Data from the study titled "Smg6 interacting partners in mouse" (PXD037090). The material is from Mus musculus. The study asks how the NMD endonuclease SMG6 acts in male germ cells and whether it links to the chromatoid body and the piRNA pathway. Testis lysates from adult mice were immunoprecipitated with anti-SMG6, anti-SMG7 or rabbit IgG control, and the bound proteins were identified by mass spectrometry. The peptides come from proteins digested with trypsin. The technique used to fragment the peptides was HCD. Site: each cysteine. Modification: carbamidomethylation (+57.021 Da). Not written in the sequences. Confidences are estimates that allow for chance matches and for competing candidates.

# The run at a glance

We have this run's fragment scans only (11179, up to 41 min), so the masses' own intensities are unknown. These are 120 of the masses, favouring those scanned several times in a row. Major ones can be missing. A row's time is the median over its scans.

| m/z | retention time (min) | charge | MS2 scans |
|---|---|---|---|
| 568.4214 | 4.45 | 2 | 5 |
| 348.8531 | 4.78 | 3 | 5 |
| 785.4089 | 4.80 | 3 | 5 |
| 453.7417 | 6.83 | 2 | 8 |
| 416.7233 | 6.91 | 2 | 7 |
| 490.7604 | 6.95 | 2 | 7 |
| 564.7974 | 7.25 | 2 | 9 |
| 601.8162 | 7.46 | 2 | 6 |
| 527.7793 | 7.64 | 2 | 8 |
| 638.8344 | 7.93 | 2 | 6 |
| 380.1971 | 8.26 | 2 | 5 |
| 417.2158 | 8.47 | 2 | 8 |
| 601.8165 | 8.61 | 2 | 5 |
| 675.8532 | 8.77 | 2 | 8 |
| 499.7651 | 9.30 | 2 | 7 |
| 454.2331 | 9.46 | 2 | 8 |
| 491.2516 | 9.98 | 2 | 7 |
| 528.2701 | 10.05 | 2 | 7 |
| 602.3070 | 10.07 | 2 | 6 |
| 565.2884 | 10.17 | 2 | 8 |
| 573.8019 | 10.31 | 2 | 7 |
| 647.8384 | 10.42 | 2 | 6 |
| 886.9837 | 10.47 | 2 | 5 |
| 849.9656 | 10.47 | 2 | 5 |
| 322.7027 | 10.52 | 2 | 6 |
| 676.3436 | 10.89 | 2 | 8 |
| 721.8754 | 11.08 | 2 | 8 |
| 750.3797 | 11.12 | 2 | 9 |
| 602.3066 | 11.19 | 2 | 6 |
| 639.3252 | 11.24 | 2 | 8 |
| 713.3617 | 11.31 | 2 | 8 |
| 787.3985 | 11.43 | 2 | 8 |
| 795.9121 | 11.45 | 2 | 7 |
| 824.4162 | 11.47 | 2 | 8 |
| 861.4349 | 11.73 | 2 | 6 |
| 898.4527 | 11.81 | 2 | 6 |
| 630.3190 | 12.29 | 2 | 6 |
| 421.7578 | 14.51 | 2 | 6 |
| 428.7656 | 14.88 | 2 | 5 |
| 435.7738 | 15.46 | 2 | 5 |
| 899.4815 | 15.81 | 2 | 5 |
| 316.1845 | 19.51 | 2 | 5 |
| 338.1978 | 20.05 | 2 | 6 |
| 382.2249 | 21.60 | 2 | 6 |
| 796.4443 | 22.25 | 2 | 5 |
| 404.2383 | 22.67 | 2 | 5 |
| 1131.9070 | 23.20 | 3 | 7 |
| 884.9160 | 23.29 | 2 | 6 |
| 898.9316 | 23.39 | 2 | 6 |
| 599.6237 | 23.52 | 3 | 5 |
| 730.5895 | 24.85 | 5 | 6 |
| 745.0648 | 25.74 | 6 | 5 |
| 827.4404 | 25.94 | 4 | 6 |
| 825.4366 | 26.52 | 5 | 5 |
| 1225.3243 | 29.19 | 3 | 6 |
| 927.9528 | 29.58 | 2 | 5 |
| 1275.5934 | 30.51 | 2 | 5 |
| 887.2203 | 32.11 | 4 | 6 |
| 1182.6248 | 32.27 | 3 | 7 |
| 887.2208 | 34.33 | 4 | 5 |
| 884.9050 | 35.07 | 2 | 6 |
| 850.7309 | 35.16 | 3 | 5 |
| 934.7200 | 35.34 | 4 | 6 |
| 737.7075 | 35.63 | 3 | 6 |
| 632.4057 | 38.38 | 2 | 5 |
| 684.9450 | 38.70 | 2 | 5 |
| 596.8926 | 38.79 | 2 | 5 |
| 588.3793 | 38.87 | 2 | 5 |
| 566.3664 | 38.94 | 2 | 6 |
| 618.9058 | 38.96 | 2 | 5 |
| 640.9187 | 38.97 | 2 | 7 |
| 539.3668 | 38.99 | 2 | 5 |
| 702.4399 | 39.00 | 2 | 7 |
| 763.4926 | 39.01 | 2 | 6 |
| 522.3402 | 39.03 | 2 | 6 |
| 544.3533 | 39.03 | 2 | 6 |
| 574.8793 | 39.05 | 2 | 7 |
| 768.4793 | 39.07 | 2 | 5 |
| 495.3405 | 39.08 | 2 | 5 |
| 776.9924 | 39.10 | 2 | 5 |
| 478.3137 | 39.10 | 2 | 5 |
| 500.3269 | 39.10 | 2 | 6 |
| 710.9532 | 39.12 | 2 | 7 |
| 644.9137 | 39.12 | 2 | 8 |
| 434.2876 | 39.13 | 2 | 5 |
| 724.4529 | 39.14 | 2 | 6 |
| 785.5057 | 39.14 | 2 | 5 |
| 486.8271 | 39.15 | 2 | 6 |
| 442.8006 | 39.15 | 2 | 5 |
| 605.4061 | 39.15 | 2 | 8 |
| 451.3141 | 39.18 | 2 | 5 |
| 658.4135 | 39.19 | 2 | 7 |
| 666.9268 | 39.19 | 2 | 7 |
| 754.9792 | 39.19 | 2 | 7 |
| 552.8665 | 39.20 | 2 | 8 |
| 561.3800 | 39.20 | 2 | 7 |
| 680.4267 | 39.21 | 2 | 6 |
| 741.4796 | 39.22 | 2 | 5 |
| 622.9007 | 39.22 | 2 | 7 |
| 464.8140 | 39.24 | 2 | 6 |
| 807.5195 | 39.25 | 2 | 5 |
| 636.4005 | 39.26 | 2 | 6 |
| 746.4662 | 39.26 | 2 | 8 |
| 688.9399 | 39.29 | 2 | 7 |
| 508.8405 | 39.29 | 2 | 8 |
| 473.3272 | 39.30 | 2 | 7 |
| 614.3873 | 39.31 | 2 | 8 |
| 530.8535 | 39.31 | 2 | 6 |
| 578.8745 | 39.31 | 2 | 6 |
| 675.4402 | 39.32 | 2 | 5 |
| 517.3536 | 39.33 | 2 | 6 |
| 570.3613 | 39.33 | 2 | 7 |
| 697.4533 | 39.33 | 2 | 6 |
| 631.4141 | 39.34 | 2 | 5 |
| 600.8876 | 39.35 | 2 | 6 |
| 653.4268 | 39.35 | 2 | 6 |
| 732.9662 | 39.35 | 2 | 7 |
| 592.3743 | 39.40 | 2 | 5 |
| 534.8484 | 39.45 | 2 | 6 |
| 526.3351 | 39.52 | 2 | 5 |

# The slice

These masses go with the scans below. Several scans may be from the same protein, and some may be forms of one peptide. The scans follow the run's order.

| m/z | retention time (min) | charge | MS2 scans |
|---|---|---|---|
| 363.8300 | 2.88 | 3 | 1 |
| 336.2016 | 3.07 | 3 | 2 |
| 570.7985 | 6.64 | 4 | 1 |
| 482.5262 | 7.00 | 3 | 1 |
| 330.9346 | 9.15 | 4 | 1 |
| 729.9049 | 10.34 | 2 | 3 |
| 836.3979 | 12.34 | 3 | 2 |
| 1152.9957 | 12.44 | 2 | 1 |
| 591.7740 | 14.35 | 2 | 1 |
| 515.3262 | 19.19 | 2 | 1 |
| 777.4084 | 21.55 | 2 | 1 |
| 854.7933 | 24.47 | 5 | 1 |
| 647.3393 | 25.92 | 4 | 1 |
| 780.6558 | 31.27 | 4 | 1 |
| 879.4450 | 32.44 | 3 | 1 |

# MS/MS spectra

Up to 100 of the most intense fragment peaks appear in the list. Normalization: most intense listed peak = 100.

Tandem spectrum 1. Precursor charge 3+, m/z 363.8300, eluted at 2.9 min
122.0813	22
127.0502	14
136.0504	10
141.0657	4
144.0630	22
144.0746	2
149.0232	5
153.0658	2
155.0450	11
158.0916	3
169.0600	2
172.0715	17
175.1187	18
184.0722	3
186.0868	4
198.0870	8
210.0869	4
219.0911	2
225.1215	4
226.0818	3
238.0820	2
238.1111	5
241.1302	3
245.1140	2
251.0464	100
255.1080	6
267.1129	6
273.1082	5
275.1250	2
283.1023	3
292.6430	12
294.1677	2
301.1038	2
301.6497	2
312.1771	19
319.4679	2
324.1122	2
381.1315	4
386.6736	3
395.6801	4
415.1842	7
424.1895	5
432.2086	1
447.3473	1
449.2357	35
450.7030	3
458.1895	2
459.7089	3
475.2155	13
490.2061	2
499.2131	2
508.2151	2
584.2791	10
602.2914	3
Assignment: GNAGGMH(ox)HHR (0.70); GNAGGM(ox)HHHR (0.30)
Labelled peaks (first sequence): a2 at 144.0746; b2-NH3 at 155.0450; y1-NH3 at 158.0916; b2 at 172.0715; y1 at 175.1187; AGG internal at 186.0868; y3++ at 225.1215; b3-NH3 at 226.0818; b4-NH3 at 283.1023; y2-H2O at 294.1677; y4++ at 301.6497; y2 at 312.1771; y6++ at 395.6801; y7++ at 424.1895; y3-NH3 at 432.2086; y3 at 449.2357; b9++ at 458.1895; y8++ at 459.7089; y9-NH3++ at 508.2151; y4-H2O at 584.2791; y4 at 602.2914

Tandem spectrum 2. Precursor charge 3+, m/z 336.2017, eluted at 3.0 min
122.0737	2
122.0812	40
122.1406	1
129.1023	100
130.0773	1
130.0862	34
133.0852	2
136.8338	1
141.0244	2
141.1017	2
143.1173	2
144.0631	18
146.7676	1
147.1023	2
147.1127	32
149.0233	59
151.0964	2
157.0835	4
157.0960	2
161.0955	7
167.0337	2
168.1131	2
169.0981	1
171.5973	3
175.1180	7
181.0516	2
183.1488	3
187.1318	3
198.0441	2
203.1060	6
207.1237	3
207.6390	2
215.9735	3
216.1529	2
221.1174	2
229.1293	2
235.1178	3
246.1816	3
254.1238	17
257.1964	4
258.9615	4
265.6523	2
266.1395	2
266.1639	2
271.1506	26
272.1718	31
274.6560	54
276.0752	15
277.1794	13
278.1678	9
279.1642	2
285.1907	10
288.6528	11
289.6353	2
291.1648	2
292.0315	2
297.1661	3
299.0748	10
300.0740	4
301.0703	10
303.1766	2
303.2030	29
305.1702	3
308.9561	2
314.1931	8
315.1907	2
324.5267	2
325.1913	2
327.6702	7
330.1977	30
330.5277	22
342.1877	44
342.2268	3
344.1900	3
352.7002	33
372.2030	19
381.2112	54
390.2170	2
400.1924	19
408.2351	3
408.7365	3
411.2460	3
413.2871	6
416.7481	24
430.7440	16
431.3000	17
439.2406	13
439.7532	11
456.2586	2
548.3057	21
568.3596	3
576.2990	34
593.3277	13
Assignment: NRAPHKGVK (0.99)
Labelled peaks: y1-H2O at 129.1023; y1-NH3 at 130.0862; AP-CO internal at 141.1017; y1 at 147.1127; GV internal at 157.0960; AP internal at 169.0981; b3++ at 171.5973; PH-CO internal at 207.1237; y4-NH3++ at 207.6390; y4++ at 216.1529; PH internal at 235.1178; y2 at 246.1816; b2-NH3 at 254.1238; b2 at 271.1506; y3-H2O at 285.1907; b5++ at 288.6528; y3 at 303.2030; a3 at 314.1931; parent-H2O+++ at 330.1977; parent-NH3+++ at 330.5277; b3 at 342.1877; b6-NH3++ at 344.1900; b6++ at 352.7002; b7-H2O++ at 372.2030; b7++ at 381.2112; a4 at 411.2460; y4-H2O at 413.2871; b8++ at 430.7440; y4 at 431.3000; b4 at 439.2406; a5 at 548.3057; y5 at 568.3596; b5 at 576.2990

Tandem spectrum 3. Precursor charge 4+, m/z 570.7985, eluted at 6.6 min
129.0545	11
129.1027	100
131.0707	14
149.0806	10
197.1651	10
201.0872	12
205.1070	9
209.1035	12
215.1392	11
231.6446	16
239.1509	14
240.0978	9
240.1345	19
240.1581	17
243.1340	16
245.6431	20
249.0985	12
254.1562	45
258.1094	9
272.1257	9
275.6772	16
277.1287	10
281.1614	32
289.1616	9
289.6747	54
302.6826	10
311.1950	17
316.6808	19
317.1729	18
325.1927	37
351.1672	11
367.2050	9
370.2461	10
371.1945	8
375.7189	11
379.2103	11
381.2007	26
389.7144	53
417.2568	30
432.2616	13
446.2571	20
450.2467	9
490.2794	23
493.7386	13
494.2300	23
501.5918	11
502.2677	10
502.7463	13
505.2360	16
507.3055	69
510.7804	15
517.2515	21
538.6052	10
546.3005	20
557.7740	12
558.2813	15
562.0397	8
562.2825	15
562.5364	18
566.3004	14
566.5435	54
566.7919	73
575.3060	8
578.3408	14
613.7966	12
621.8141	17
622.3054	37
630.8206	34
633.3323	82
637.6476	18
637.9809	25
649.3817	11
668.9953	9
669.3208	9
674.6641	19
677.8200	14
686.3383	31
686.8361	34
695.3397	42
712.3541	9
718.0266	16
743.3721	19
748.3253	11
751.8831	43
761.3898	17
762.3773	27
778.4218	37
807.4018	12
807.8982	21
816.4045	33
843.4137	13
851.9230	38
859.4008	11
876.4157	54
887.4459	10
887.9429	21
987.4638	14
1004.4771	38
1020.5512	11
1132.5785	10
Assignment: unknown

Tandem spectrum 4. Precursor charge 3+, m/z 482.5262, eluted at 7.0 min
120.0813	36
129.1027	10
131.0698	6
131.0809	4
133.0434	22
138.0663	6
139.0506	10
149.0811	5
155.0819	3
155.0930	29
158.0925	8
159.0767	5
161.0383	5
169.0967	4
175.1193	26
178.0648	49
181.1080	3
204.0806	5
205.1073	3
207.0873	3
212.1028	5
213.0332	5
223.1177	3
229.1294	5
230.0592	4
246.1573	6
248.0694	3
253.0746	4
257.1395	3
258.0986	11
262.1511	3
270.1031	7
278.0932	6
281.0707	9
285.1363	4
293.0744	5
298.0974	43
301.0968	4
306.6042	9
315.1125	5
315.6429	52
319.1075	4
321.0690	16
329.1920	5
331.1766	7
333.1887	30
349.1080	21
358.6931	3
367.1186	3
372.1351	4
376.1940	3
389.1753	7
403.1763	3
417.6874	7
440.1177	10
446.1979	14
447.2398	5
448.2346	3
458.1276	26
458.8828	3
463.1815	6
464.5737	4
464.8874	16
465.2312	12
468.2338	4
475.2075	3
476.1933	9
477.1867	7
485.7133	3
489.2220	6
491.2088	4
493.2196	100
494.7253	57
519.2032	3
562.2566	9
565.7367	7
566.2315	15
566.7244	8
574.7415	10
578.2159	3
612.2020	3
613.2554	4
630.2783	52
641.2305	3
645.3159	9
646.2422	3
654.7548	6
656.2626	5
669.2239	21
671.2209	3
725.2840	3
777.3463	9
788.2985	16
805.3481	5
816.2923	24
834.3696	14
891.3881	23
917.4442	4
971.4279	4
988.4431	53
Assignment: HCCPGGFHCSAR (0.99)
Labelled peaks: F immonium at 120.0813; SA-CO internal at 131.0809; C(cam) immonium at 133.0434; PG internal at 155.0819; y1-NH3 at 158.0925; SA internal at 159.0767; y1 at 175.1193; PGG internal at 212.1028; y2-NH3 at 229.1294; CS-H2O internal at 230.0592; y2 at 246.1573; CS internal at 248.0694; FH-CO internal at 257.1395; a2 at 270.1031; b4++ at 278.0932; FH internal at 285.1363; CC-CO internal at 293.0744; b2 at 298.0974; CSA-H2O internal at 301.0968; b5++ at 306.6042; CPG internal at 315.1125; y5++ at 315.6429; CSA internal at 319.1075; CC internal at 321.0690; y3 at 333.1887; CPGG internal at 372.1351; y6++ at 389.1753; y7++ at 417.6874; b3-H2O at 440.1177; y8++ at 446.1979; b3 at 458.1276; y4-H2O at 475.2075; y4-NH3 at 476.1933; y4 at 493.2196; y9++ at 494.7253; y10-H2O++ at 565.7367; y10-NH3++ at 566.2315; y10++ at 574.7415; b5 at 612.2020; y5-NH3 at 613.2554; y5 at 630.2783; a6 at 641.2305; y11-NH3++ at 646.2422; y11++ at 654.7548; PGGFHC internal at 656.2626; b6 at 669.2239; y6 at 777.3463; a7 at 788.2985; b7 at 816.2923; y7 at 834.3696; y8 at 891.3881; y9 at 988.4431

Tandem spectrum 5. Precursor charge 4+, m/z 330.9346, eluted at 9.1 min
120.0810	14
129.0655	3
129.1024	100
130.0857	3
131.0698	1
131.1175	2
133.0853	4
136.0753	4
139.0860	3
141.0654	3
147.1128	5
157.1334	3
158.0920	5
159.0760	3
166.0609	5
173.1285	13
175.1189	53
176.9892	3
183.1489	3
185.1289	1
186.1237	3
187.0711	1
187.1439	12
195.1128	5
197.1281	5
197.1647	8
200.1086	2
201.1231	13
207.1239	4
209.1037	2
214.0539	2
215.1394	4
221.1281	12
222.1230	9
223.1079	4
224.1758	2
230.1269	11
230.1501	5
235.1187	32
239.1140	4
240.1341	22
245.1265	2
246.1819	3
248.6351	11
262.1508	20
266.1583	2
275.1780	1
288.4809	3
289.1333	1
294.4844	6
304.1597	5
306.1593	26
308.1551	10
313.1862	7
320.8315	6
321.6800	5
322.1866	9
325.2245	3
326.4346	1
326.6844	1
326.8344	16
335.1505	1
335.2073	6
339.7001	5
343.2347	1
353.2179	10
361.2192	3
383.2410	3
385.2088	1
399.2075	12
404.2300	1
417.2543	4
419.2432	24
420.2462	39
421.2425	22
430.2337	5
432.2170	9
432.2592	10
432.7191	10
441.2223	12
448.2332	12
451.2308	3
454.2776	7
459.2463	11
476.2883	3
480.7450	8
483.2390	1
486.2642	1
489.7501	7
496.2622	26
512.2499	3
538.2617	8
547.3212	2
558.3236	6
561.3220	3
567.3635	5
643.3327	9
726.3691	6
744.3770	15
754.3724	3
Assignment: TKIPHTFPHSR (0.99)
Labelled peaks: F immonium at 120.0810; y1-NH3 at 158.0920; y1 at 175.1189; y3++ at 200.1086; b2 at 230.1501; y2-NH3 at 245.1265; y4++ at 248.6351; y2 at 262.1508; y7+++ at 294.4844; b3-H2O at 325.2245; parent-H2O++++ at 326.4346; parent-H2O++++ isotope at 326.6844; y8+++ at 326.8344; b6++ at 339.7001; b3 at 343.2347; y3 at 399.2075; b7-H2O++ at 404.2300; y7-H2O++ at 432.2170; y7-H2O++ isotope at 432.7191; y7++ at 441.2223; y8-H2O++ at 480.7450; y8++ at 489.7501; y4 at 496.2622; y5 at 643.3327; y6-H2O at 726.3691; y6 at 744.3770

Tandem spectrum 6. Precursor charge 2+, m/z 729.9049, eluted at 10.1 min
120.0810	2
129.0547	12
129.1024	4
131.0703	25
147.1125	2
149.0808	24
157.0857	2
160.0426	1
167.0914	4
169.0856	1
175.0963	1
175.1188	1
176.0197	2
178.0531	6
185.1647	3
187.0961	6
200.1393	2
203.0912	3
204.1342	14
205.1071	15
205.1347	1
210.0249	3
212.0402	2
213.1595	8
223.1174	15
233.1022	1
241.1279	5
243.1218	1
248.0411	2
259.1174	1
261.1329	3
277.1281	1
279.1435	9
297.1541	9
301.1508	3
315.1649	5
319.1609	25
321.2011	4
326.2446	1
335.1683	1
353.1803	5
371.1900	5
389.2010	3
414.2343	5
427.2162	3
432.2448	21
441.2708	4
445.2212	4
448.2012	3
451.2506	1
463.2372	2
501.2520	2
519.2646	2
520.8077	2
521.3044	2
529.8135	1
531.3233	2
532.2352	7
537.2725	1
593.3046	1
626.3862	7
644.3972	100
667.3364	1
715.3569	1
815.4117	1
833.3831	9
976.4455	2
Assignment: KADWALRWIGDK (0.60)
Labelled peaks: y1-H2O at 129.1024; y1 at 147.1125; b2 at 200.1393; b3-H2O at 297.1541; y3-H2O at 301.1508; b3 at 315.1649; y3 at 319.1609; y4-H2O at 414.2343; y4 at 432.2448

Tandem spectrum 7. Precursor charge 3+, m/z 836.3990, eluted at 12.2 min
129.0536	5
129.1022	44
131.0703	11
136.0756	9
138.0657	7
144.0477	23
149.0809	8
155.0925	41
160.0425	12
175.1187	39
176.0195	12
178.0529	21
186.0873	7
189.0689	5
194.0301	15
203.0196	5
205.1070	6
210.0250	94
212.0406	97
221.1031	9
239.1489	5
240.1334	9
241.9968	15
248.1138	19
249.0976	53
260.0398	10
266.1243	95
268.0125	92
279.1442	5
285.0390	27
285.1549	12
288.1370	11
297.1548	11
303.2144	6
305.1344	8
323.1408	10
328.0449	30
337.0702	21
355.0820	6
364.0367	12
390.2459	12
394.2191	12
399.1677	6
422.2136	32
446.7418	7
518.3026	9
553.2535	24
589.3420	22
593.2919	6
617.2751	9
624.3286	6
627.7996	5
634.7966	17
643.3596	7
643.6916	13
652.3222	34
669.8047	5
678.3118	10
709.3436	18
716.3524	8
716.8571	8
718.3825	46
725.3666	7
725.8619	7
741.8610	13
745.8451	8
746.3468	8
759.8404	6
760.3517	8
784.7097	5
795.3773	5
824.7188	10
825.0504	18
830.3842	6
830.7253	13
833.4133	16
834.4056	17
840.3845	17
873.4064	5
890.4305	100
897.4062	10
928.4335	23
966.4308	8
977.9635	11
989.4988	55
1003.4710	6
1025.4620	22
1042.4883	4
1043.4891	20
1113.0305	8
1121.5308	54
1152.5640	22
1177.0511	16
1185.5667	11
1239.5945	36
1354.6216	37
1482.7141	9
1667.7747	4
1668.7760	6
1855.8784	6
Assignment: HQGVMVGMGQKDSYVGDEAQSKR (0.99)
Labelled peaks: Y immonium at 136.0756; y1 at 175.1187; QG internal at 186.0873; GM internal at 189.0689; b2-H2O at 248.1138; b2-NH3 at 249.0976; b2 at 266.1243; QGV internal at 285.1549; GVM internal at 288.1370; y2 at 303.2144; b3-H2O at 305.1344; y3 at 390.2459; a4 at 394.2191; b4 at 422.2136; y4 at 518.3026; b5 at 553.2535; y5 at 589.3420; a6 at 624.3286; b12++ at 634.7966; b6 at 652.3222; b13-NH3++ at 669.8047; b13++ at 678.3118; b7 at 709.3436; y6 at 718.3825; y13++ at 741.8610; b14++ at 759.8404; parent-H2O+++ at 830.3842; parent-NH3+++ at 830.7253; y7 at 833.4133; y15++ at 834.4056; b8 at 840.3845; y8-NH3 at 873.4064; y8 at 890.4305; b9 at 897.4062; y17++ at 928.4335; y18++ at 977.9635; y9 at 989.4988; b10 at 1025.4620; y19++ at 1043.4891; y21++ at 1121.5308; y10 at 1152.5640; y22-NH3++ at 1177.0511; y22++ at 1185.5667; y11 at 1239.5945; y12 at 1354.6216; y13 at 1482.7141

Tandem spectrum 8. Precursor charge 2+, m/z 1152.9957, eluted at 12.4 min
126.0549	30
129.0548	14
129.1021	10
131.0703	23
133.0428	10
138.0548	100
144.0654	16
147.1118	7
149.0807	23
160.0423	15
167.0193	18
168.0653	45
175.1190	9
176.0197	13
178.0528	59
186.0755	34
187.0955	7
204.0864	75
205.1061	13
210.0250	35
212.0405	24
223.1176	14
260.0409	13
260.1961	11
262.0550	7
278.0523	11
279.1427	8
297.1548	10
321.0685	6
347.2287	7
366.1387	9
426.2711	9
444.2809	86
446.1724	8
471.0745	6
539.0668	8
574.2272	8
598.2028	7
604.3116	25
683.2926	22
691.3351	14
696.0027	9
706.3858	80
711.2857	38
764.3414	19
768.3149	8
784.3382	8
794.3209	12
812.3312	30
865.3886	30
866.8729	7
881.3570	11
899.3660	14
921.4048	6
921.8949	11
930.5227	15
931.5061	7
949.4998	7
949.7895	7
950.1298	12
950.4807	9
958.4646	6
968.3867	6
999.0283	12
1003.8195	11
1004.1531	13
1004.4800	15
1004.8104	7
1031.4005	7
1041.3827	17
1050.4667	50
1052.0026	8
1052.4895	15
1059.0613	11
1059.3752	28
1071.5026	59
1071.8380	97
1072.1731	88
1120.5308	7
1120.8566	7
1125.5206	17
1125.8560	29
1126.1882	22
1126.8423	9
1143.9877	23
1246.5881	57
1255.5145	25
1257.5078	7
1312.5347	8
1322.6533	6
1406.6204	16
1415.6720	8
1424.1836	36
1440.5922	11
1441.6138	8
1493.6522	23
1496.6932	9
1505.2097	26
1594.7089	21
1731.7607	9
Assignment: IGCDQHTSCPVGQTCCPSLK (0.99)
Labelled peaks: y1-H2O at 129.1021; C(cam) immonium at 133.0428; y1 at 147.1118; y2 at 260.1961; y3 at 347.2287; y4-H2O at 426.2711; y4 at 444.2809; b4 at 446.1724; b5 at 574.2272; y5 at 604.3116; a6 at 683.2926; b6 at 711.2857; y6 at 764.3414; a7 at 784.3382; b7-H2O at 794.3209; b7 at 812.3312; y7 at 865.3886; b8-H2O at 881.3570; b8 at 899.3660; y16-H2O++ at 921.4048; y16-NH3++ at 921.8949; b9-H2O at 1041.3827; y9 at 1050.4667; parent-H2O++ at 1143.9877; y11 at 1246.5881; b11 at 1255.5145; b12 at 1312.5347; y12 at 1406.6204; b13 at 1440.5922; y13 at 1493.6522; y14 at 1594.7089; y15 at 1731.7607

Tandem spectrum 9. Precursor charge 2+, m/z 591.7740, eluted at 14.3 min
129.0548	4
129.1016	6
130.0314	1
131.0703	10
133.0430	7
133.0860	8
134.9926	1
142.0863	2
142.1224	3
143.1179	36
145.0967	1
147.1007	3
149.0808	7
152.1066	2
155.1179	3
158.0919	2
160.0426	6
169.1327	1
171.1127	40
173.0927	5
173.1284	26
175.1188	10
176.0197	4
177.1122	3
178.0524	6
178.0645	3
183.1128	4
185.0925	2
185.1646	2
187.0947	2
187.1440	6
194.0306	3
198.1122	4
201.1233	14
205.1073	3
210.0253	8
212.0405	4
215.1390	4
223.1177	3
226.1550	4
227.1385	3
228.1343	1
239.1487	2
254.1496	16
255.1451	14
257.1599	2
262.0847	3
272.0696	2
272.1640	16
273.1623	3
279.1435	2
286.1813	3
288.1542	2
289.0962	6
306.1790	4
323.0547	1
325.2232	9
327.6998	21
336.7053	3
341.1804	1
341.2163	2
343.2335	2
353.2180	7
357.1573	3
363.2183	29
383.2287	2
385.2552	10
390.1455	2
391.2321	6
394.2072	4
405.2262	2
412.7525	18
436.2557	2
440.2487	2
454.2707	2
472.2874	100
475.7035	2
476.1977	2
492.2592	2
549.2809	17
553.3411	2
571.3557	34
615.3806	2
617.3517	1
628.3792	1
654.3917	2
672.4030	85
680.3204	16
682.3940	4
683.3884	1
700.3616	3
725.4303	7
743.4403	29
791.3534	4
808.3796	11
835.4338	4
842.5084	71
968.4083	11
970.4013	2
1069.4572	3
Assignment: LTCQMGSMVR (0.90)
Labelled peaks: C(cam) immonium at 133.0430; y1-NH3 at 158.0919; y1 at 175.1188; a2 at 187.1440; b2 at 215.1390; y2-NH3 at 257.1599; b3-H2O at 357.1573; y3 at 405.2262; y8-H2O++ at 475.7035; y8-NH3++ at 476.1977; y4 at 492.2592; y5 at 549.2809; y6 at 680.3204; y7-NH3 at 791.3534; y7 at 808.3796; y8 at 968.4083; y9 at 1069.4572

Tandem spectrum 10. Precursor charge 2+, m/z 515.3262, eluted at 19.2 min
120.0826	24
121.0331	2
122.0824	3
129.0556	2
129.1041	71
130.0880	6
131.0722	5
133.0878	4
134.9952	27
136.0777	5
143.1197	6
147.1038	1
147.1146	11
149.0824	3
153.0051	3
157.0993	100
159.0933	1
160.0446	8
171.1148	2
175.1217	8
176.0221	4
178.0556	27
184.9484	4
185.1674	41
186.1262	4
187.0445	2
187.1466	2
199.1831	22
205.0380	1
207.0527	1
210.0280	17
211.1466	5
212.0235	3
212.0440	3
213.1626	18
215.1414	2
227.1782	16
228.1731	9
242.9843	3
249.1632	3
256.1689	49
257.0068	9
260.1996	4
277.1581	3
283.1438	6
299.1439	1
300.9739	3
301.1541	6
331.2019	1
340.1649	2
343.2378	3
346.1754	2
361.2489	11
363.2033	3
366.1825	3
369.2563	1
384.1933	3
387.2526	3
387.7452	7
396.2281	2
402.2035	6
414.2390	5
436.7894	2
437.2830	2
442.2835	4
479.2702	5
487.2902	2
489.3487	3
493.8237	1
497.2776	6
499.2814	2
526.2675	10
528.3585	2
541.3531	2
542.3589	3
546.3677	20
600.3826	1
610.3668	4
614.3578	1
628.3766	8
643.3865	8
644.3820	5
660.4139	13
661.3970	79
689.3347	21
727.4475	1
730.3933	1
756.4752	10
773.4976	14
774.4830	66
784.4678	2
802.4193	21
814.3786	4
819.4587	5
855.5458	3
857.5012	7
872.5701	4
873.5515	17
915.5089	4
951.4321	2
Assignment: none found

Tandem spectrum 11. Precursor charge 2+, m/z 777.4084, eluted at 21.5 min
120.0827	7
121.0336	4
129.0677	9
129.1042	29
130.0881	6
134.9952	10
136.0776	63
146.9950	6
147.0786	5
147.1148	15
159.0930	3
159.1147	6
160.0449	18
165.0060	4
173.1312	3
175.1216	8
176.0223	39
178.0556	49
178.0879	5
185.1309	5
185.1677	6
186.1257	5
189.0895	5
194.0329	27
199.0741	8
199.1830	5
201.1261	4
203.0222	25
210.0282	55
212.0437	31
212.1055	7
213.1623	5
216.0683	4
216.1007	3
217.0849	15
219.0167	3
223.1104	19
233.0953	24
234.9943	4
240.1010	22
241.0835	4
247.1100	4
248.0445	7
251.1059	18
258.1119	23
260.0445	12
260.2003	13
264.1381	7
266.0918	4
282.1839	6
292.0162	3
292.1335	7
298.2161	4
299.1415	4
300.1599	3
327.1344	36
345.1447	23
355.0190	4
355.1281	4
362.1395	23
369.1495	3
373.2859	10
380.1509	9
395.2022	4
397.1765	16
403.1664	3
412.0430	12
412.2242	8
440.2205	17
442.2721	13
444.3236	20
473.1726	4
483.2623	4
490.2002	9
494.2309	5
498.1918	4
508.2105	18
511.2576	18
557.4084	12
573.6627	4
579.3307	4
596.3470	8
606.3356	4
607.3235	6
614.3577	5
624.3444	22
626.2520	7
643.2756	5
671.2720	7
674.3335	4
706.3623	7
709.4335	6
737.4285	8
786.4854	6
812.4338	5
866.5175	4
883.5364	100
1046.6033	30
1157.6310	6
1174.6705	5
Assignment: YSEQYPNDIALLK (0.90)
Labelled peaks: y1-H2O at 129.1042; y1-NH3 at 130.0881; Y immonium at 136.0776; y1 at 147.1148; a2 at 223.1104; b2-H2O at 233.0953; b2 at 251.1059; y2 at 260.2003; IAL internal at 298.2161; DIA internal at 300.1599; PND internal at 327.1344; SEQ internal at 345.1447; b3-H2O at 362.1395; y3 at 373.2859; b3 at 380.1509; PNDI internal at 440.2205; y8++ at 442.2721; y4 at 444.3236; b4-H2O at 490.2002; b4 at 508.2105; PNDIA internal at 511.2576; y5 at 557.4084; PNDIAL internal at 624.3444; b5 at 671.2720; y7 at 786.4854; y8-NH3 at 866.5175; y8 at 883.5364; y9 at 1046.6033; y10-NH3 at 1157.6310; y10 at 1174.6705

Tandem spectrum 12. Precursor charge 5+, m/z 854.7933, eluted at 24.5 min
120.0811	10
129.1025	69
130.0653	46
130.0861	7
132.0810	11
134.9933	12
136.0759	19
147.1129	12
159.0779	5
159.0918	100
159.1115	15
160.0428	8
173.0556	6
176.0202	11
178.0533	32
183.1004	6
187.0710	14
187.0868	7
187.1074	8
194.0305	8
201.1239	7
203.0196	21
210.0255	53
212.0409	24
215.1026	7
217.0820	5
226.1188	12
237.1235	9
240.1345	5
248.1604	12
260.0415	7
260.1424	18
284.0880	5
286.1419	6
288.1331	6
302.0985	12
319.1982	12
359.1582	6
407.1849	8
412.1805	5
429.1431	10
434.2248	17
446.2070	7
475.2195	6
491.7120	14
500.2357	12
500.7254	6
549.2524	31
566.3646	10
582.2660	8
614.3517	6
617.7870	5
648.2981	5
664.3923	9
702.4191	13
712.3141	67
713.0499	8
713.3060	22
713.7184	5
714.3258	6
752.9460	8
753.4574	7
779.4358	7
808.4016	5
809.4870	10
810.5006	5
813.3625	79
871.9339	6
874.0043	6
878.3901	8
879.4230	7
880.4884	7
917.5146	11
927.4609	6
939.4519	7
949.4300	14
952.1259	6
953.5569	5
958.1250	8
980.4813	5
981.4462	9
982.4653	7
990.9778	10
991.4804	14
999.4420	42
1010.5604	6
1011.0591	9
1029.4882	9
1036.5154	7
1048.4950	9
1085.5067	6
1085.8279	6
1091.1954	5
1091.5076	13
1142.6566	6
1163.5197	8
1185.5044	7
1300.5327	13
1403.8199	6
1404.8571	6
Assignment: no peptide assigned

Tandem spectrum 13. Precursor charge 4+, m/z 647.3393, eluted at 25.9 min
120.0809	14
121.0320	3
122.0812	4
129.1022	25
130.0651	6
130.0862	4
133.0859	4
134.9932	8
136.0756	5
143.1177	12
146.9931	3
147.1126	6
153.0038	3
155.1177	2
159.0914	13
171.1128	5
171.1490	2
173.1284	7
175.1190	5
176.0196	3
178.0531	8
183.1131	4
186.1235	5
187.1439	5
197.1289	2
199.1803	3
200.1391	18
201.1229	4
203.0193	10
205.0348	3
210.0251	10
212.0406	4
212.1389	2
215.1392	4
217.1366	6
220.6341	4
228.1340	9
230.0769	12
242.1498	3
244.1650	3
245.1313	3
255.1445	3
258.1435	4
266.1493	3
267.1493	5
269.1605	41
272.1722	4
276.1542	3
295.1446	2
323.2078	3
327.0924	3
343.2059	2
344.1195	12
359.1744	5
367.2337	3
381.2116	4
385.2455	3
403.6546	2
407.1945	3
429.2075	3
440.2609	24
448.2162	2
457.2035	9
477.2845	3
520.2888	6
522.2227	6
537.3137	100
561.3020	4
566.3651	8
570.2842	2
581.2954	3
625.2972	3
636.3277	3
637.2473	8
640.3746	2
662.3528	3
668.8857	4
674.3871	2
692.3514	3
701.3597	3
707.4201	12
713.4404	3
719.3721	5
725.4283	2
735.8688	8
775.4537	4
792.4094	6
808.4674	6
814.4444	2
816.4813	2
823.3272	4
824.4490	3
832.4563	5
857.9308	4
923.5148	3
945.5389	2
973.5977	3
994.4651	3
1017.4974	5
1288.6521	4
Assignment: GILTLK(me)YPIEHGIVTNWDDMEK (0.20); GILTLKYPIE(me)HGIVTNWDDMEK (0.10)
Labelled peaks (first sequence): y1-H2O at 129.1022; y1-NH3 at 130.0862; Y immonium at 136.0756; a2 at 143.1177; y1 at 147.1126; W immonium at 159.0914; b2 at 171.1128; y2-H2O at 258.1435; y2 at 276.1542; b4-H2O at 367.2337; b4 at 385.2455; y6-NH3++ at 403.6546; y3 at 407.1945; y4 at 522.2227; y5 at 637.2473; b11++ at 640.3746; b12++ at 668.8857; b13++ at 725.4283; b15-H2O++ at 816.4813; y6 at 823.3272

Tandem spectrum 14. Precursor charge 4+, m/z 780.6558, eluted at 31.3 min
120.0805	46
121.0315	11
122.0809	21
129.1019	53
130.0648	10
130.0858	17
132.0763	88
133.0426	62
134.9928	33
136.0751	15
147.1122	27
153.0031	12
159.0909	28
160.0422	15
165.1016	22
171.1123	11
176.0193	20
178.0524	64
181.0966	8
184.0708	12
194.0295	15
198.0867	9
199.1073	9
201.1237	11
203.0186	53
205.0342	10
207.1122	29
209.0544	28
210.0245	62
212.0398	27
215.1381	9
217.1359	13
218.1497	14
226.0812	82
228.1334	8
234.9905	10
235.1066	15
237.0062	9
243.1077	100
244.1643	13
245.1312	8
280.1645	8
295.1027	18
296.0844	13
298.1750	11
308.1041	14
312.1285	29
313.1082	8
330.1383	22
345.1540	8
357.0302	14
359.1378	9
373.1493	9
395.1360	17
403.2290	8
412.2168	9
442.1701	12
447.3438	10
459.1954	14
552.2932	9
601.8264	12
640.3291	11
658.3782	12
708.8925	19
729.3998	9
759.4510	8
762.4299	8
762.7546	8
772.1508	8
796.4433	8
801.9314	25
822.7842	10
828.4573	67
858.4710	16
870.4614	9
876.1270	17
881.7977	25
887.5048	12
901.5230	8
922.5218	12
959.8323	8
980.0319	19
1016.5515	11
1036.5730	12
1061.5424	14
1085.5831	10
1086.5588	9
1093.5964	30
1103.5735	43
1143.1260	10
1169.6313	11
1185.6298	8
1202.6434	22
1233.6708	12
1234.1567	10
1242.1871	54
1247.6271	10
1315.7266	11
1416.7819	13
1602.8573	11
Assignment: NQSFCPTVNLDKLWTLVSEQTRVNAAK (0.99)
Labelled peaks: F immonium at 120.0805; y1-H2O at 129.1019; y1-NH3 at 130.0858; C(cam) immonium at 133.0426; y1 at 147.1122; W immonium at 159.0909; PT-CO internal at 171.1123; PT-H2O internal at 181.0966; PT internal at 199.1073; y2-NH3 at 201.1237; SF-CO internal at 207.1122; TL internal at 215.1381; y2 at 218.1497; b2-NH3 at 226.0812; NL internal at 228.1334; SF internal at 235.1066; b2 at 243.1077; PTV-H2O internal at 280.1645; PTV internal at 298.1750; FC internal at 308.1041; b3-H2O at 312.1285; b3 at 330.1383; CPT internal at 359.1378; SFC internal at 395.1360; y4 at 403.2290; PTVN internal at 412.2168; b4-H2O at 459.1954; y10++ at 552.2932; y11++ at 601.8264; PTVNLD internal at 640.3291; y13++ at 708.8925; y19+++ at 729.3998; y7 at 759.4510; y20+++ at 762.4299; y14++ at 801.9314; y22+++ at 828.4573; y15++ at 858.4710; y23+++ at 881.7977; y8 at 887.5048; y16++ at 922.5218; y25+++ at 959.8323; y17++ at 980.0319; y9 at 1016.5515; y18++ at 1036.5730; y10-NH3 at 1086.5588; y19++ at 1093.5964; y10 at 1103.5735; y20++ at 1143.1260; y11-NH3 at 1185.6298; y11 at 1202.6434; y22-NH3++ at 1233.6708; y22++ at 1242.1871; y12 at 1315.7266; y13 at 1416.7819; y14 at 1602.8573

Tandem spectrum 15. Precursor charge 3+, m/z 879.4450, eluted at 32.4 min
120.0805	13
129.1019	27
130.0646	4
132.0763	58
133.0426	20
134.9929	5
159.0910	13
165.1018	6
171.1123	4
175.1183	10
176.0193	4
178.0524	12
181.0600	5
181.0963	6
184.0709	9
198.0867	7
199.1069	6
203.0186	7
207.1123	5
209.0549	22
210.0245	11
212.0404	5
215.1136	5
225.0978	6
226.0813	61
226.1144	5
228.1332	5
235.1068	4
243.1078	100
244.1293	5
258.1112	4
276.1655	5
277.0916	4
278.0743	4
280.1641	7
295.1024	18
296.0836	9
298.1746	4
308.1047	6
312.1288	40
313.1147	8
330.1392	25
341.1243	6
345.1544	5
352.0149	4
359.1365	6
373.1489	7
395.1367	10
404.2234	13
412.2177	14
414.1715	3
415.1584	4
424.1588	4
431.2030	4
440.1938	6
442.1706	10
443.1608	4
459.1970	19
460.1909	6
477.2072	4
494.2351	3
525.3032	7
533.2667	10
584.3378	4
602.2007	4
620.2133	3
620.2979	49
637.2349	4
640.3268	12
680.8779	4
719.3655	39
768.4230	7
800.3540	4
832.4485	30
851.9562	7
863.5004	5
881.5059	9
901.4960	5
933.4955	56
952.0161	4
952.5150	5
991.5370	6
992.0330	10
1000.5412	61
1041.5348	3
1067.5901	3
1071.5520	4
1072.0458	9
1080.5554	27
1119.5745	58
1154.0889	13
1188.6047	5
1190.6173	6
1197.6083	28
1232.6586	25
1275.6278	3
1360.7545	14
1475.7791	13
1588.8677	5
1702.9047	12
Against scan 14, the neutral mass is about 483.28 Da lighter. The peaks in common include that scan's b2 and b3. Shifted by that mass: that scan's y7 to 276.1655 (y2 here), y8 to 404.2234 (y3 here), y9 to 533.2667 (y4 here), y10 to 620.2979 (y5 here), y11 to 719.3655 (y6 here).
Assignment: NQSFCPTVNLDKLWTLVSEQTR (0.99)
Labelled peaks: F immonium at 120.0805; C(cam) immonium at 133.0426; W immonium at 159.0910; PT-CO internal at 171.1123; y1 at 175.1183; PT-H2O internal at 181.0963; PT internal at 199.1069; SF-CO internal at 207.1123; a2 at 215.1136; b2-H2O at 225.0978; b2-NH3 at 226.0813; NL internal at 228.1332; SF internal at 235.1068; b2 at 243.1078; DK internal at 244.1293; y2 at 276.1655; PTV-H2O internal at 280.1641; PTV internal at 298.1746; FC internal at 308.1047; b3-H2O at 312.1288; b3-NH3 at 313.1147; b3 at 330.1392; CPT-H2O internal at 341.1243; CPT internal at 359.1365; SFC internal at 395.1367; y3 at 404.2234; PTVN internal at 412.2177; b4-H2O at 459.1970; b4 at 477.2072; PTVNL internal at 525.3032; y4 at 533.2667; b5-NH3 at 620.2133; y5 at 620.2979; b5 at 637.2349; PTVNLD internal at 640.3268; y11++ at 680.8779; y6 at 719.3655; y7 at 832.4485; y14++ at 851.9562; y15++ at 901.4960; y8 at 933.4955; y16++ at 952.0161; y16++ isotope at 952.5150; y17-H2O++ at 991.5370; y17-NH3++ at 992.0330; y17++ at 1000.5412; y18-H2O++ at 1071.5520; y18-NH3++ at 1072.0458; y18++ at 1080.5554; y9 at 1119.5745; y19++ at 1154.0889; y20-H2O++ at 1188.6047; y20++ at 1197.6083; y10 at 1232.6586; y11 at 1360.7545; y12 at 1475.7791; y13 at 1588.8677; y14 at 1702.9047

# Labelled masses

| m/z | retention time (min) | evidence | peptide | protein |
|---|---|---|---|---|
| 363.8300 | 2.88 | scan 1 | GNAGGMH(ox)HHR (site uncertain) | Rpl27a |
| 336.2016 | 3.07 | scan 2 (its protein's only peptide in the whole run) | NRAPHKGVK | Tnp1 (rests on one peptide) |
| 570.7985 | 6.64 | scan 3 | no label | - |
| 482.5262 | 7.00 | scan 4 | HCCPGGFHCSAR | Grn |
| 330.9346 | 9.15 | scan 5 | TKIPHTFPHSR | Pcm1 |
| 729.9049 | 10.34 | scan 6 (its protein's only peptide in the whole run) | KADWALRWIGDK (uncertain) | Rrm2, if the peptide is right (rests on one peptide) |
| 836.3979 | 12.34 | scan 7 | HQGVMVGMGQKDSYVGDEAQSKR | Actg1 (or a close relative) |
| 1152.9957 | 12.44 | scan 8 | IGCDQHTSCPVGQTCCPSLK | Grn |
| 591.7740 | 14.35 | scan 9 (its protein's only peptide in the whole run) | LTCQMGSMVR | Predicted gene 1096 (A0ABA7IXB7) (rests on one peptide) |
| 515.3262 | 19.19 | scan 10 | no label | - |
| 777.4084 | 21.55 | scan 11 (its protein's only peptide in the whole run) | YSEQYPNDIALLK | Prss21 (rests on one peptide) |
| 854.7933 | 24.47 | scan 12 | no label | - |
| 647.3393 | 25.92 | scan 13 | GILTLK(me)YPIEHGIVTNWDDMEK (only a guess) | Actg1 (or a close relative), if the peptide is right |
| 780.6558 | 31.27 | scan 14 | NQSFCPTVNLDKLWTLVSEQTRVNAAK | Rpl27a |
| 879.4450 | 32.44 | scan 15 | NQSFCPTVNLDKLWTLVSEQTR | Rpl27a |

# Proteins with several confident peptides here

- Scans 1, 14 and 15: 3 peptides of Large ribosomal subunit protein uL15 (Rpl27a, P14115). These scans cover residues 33-42 and 66-92 of its 148 residues.
- Scans 4 and 8: 2 peptides of Progranulin (Grn, P28798). These scans cover residues 440-459 and 553-564 of its 589 residues.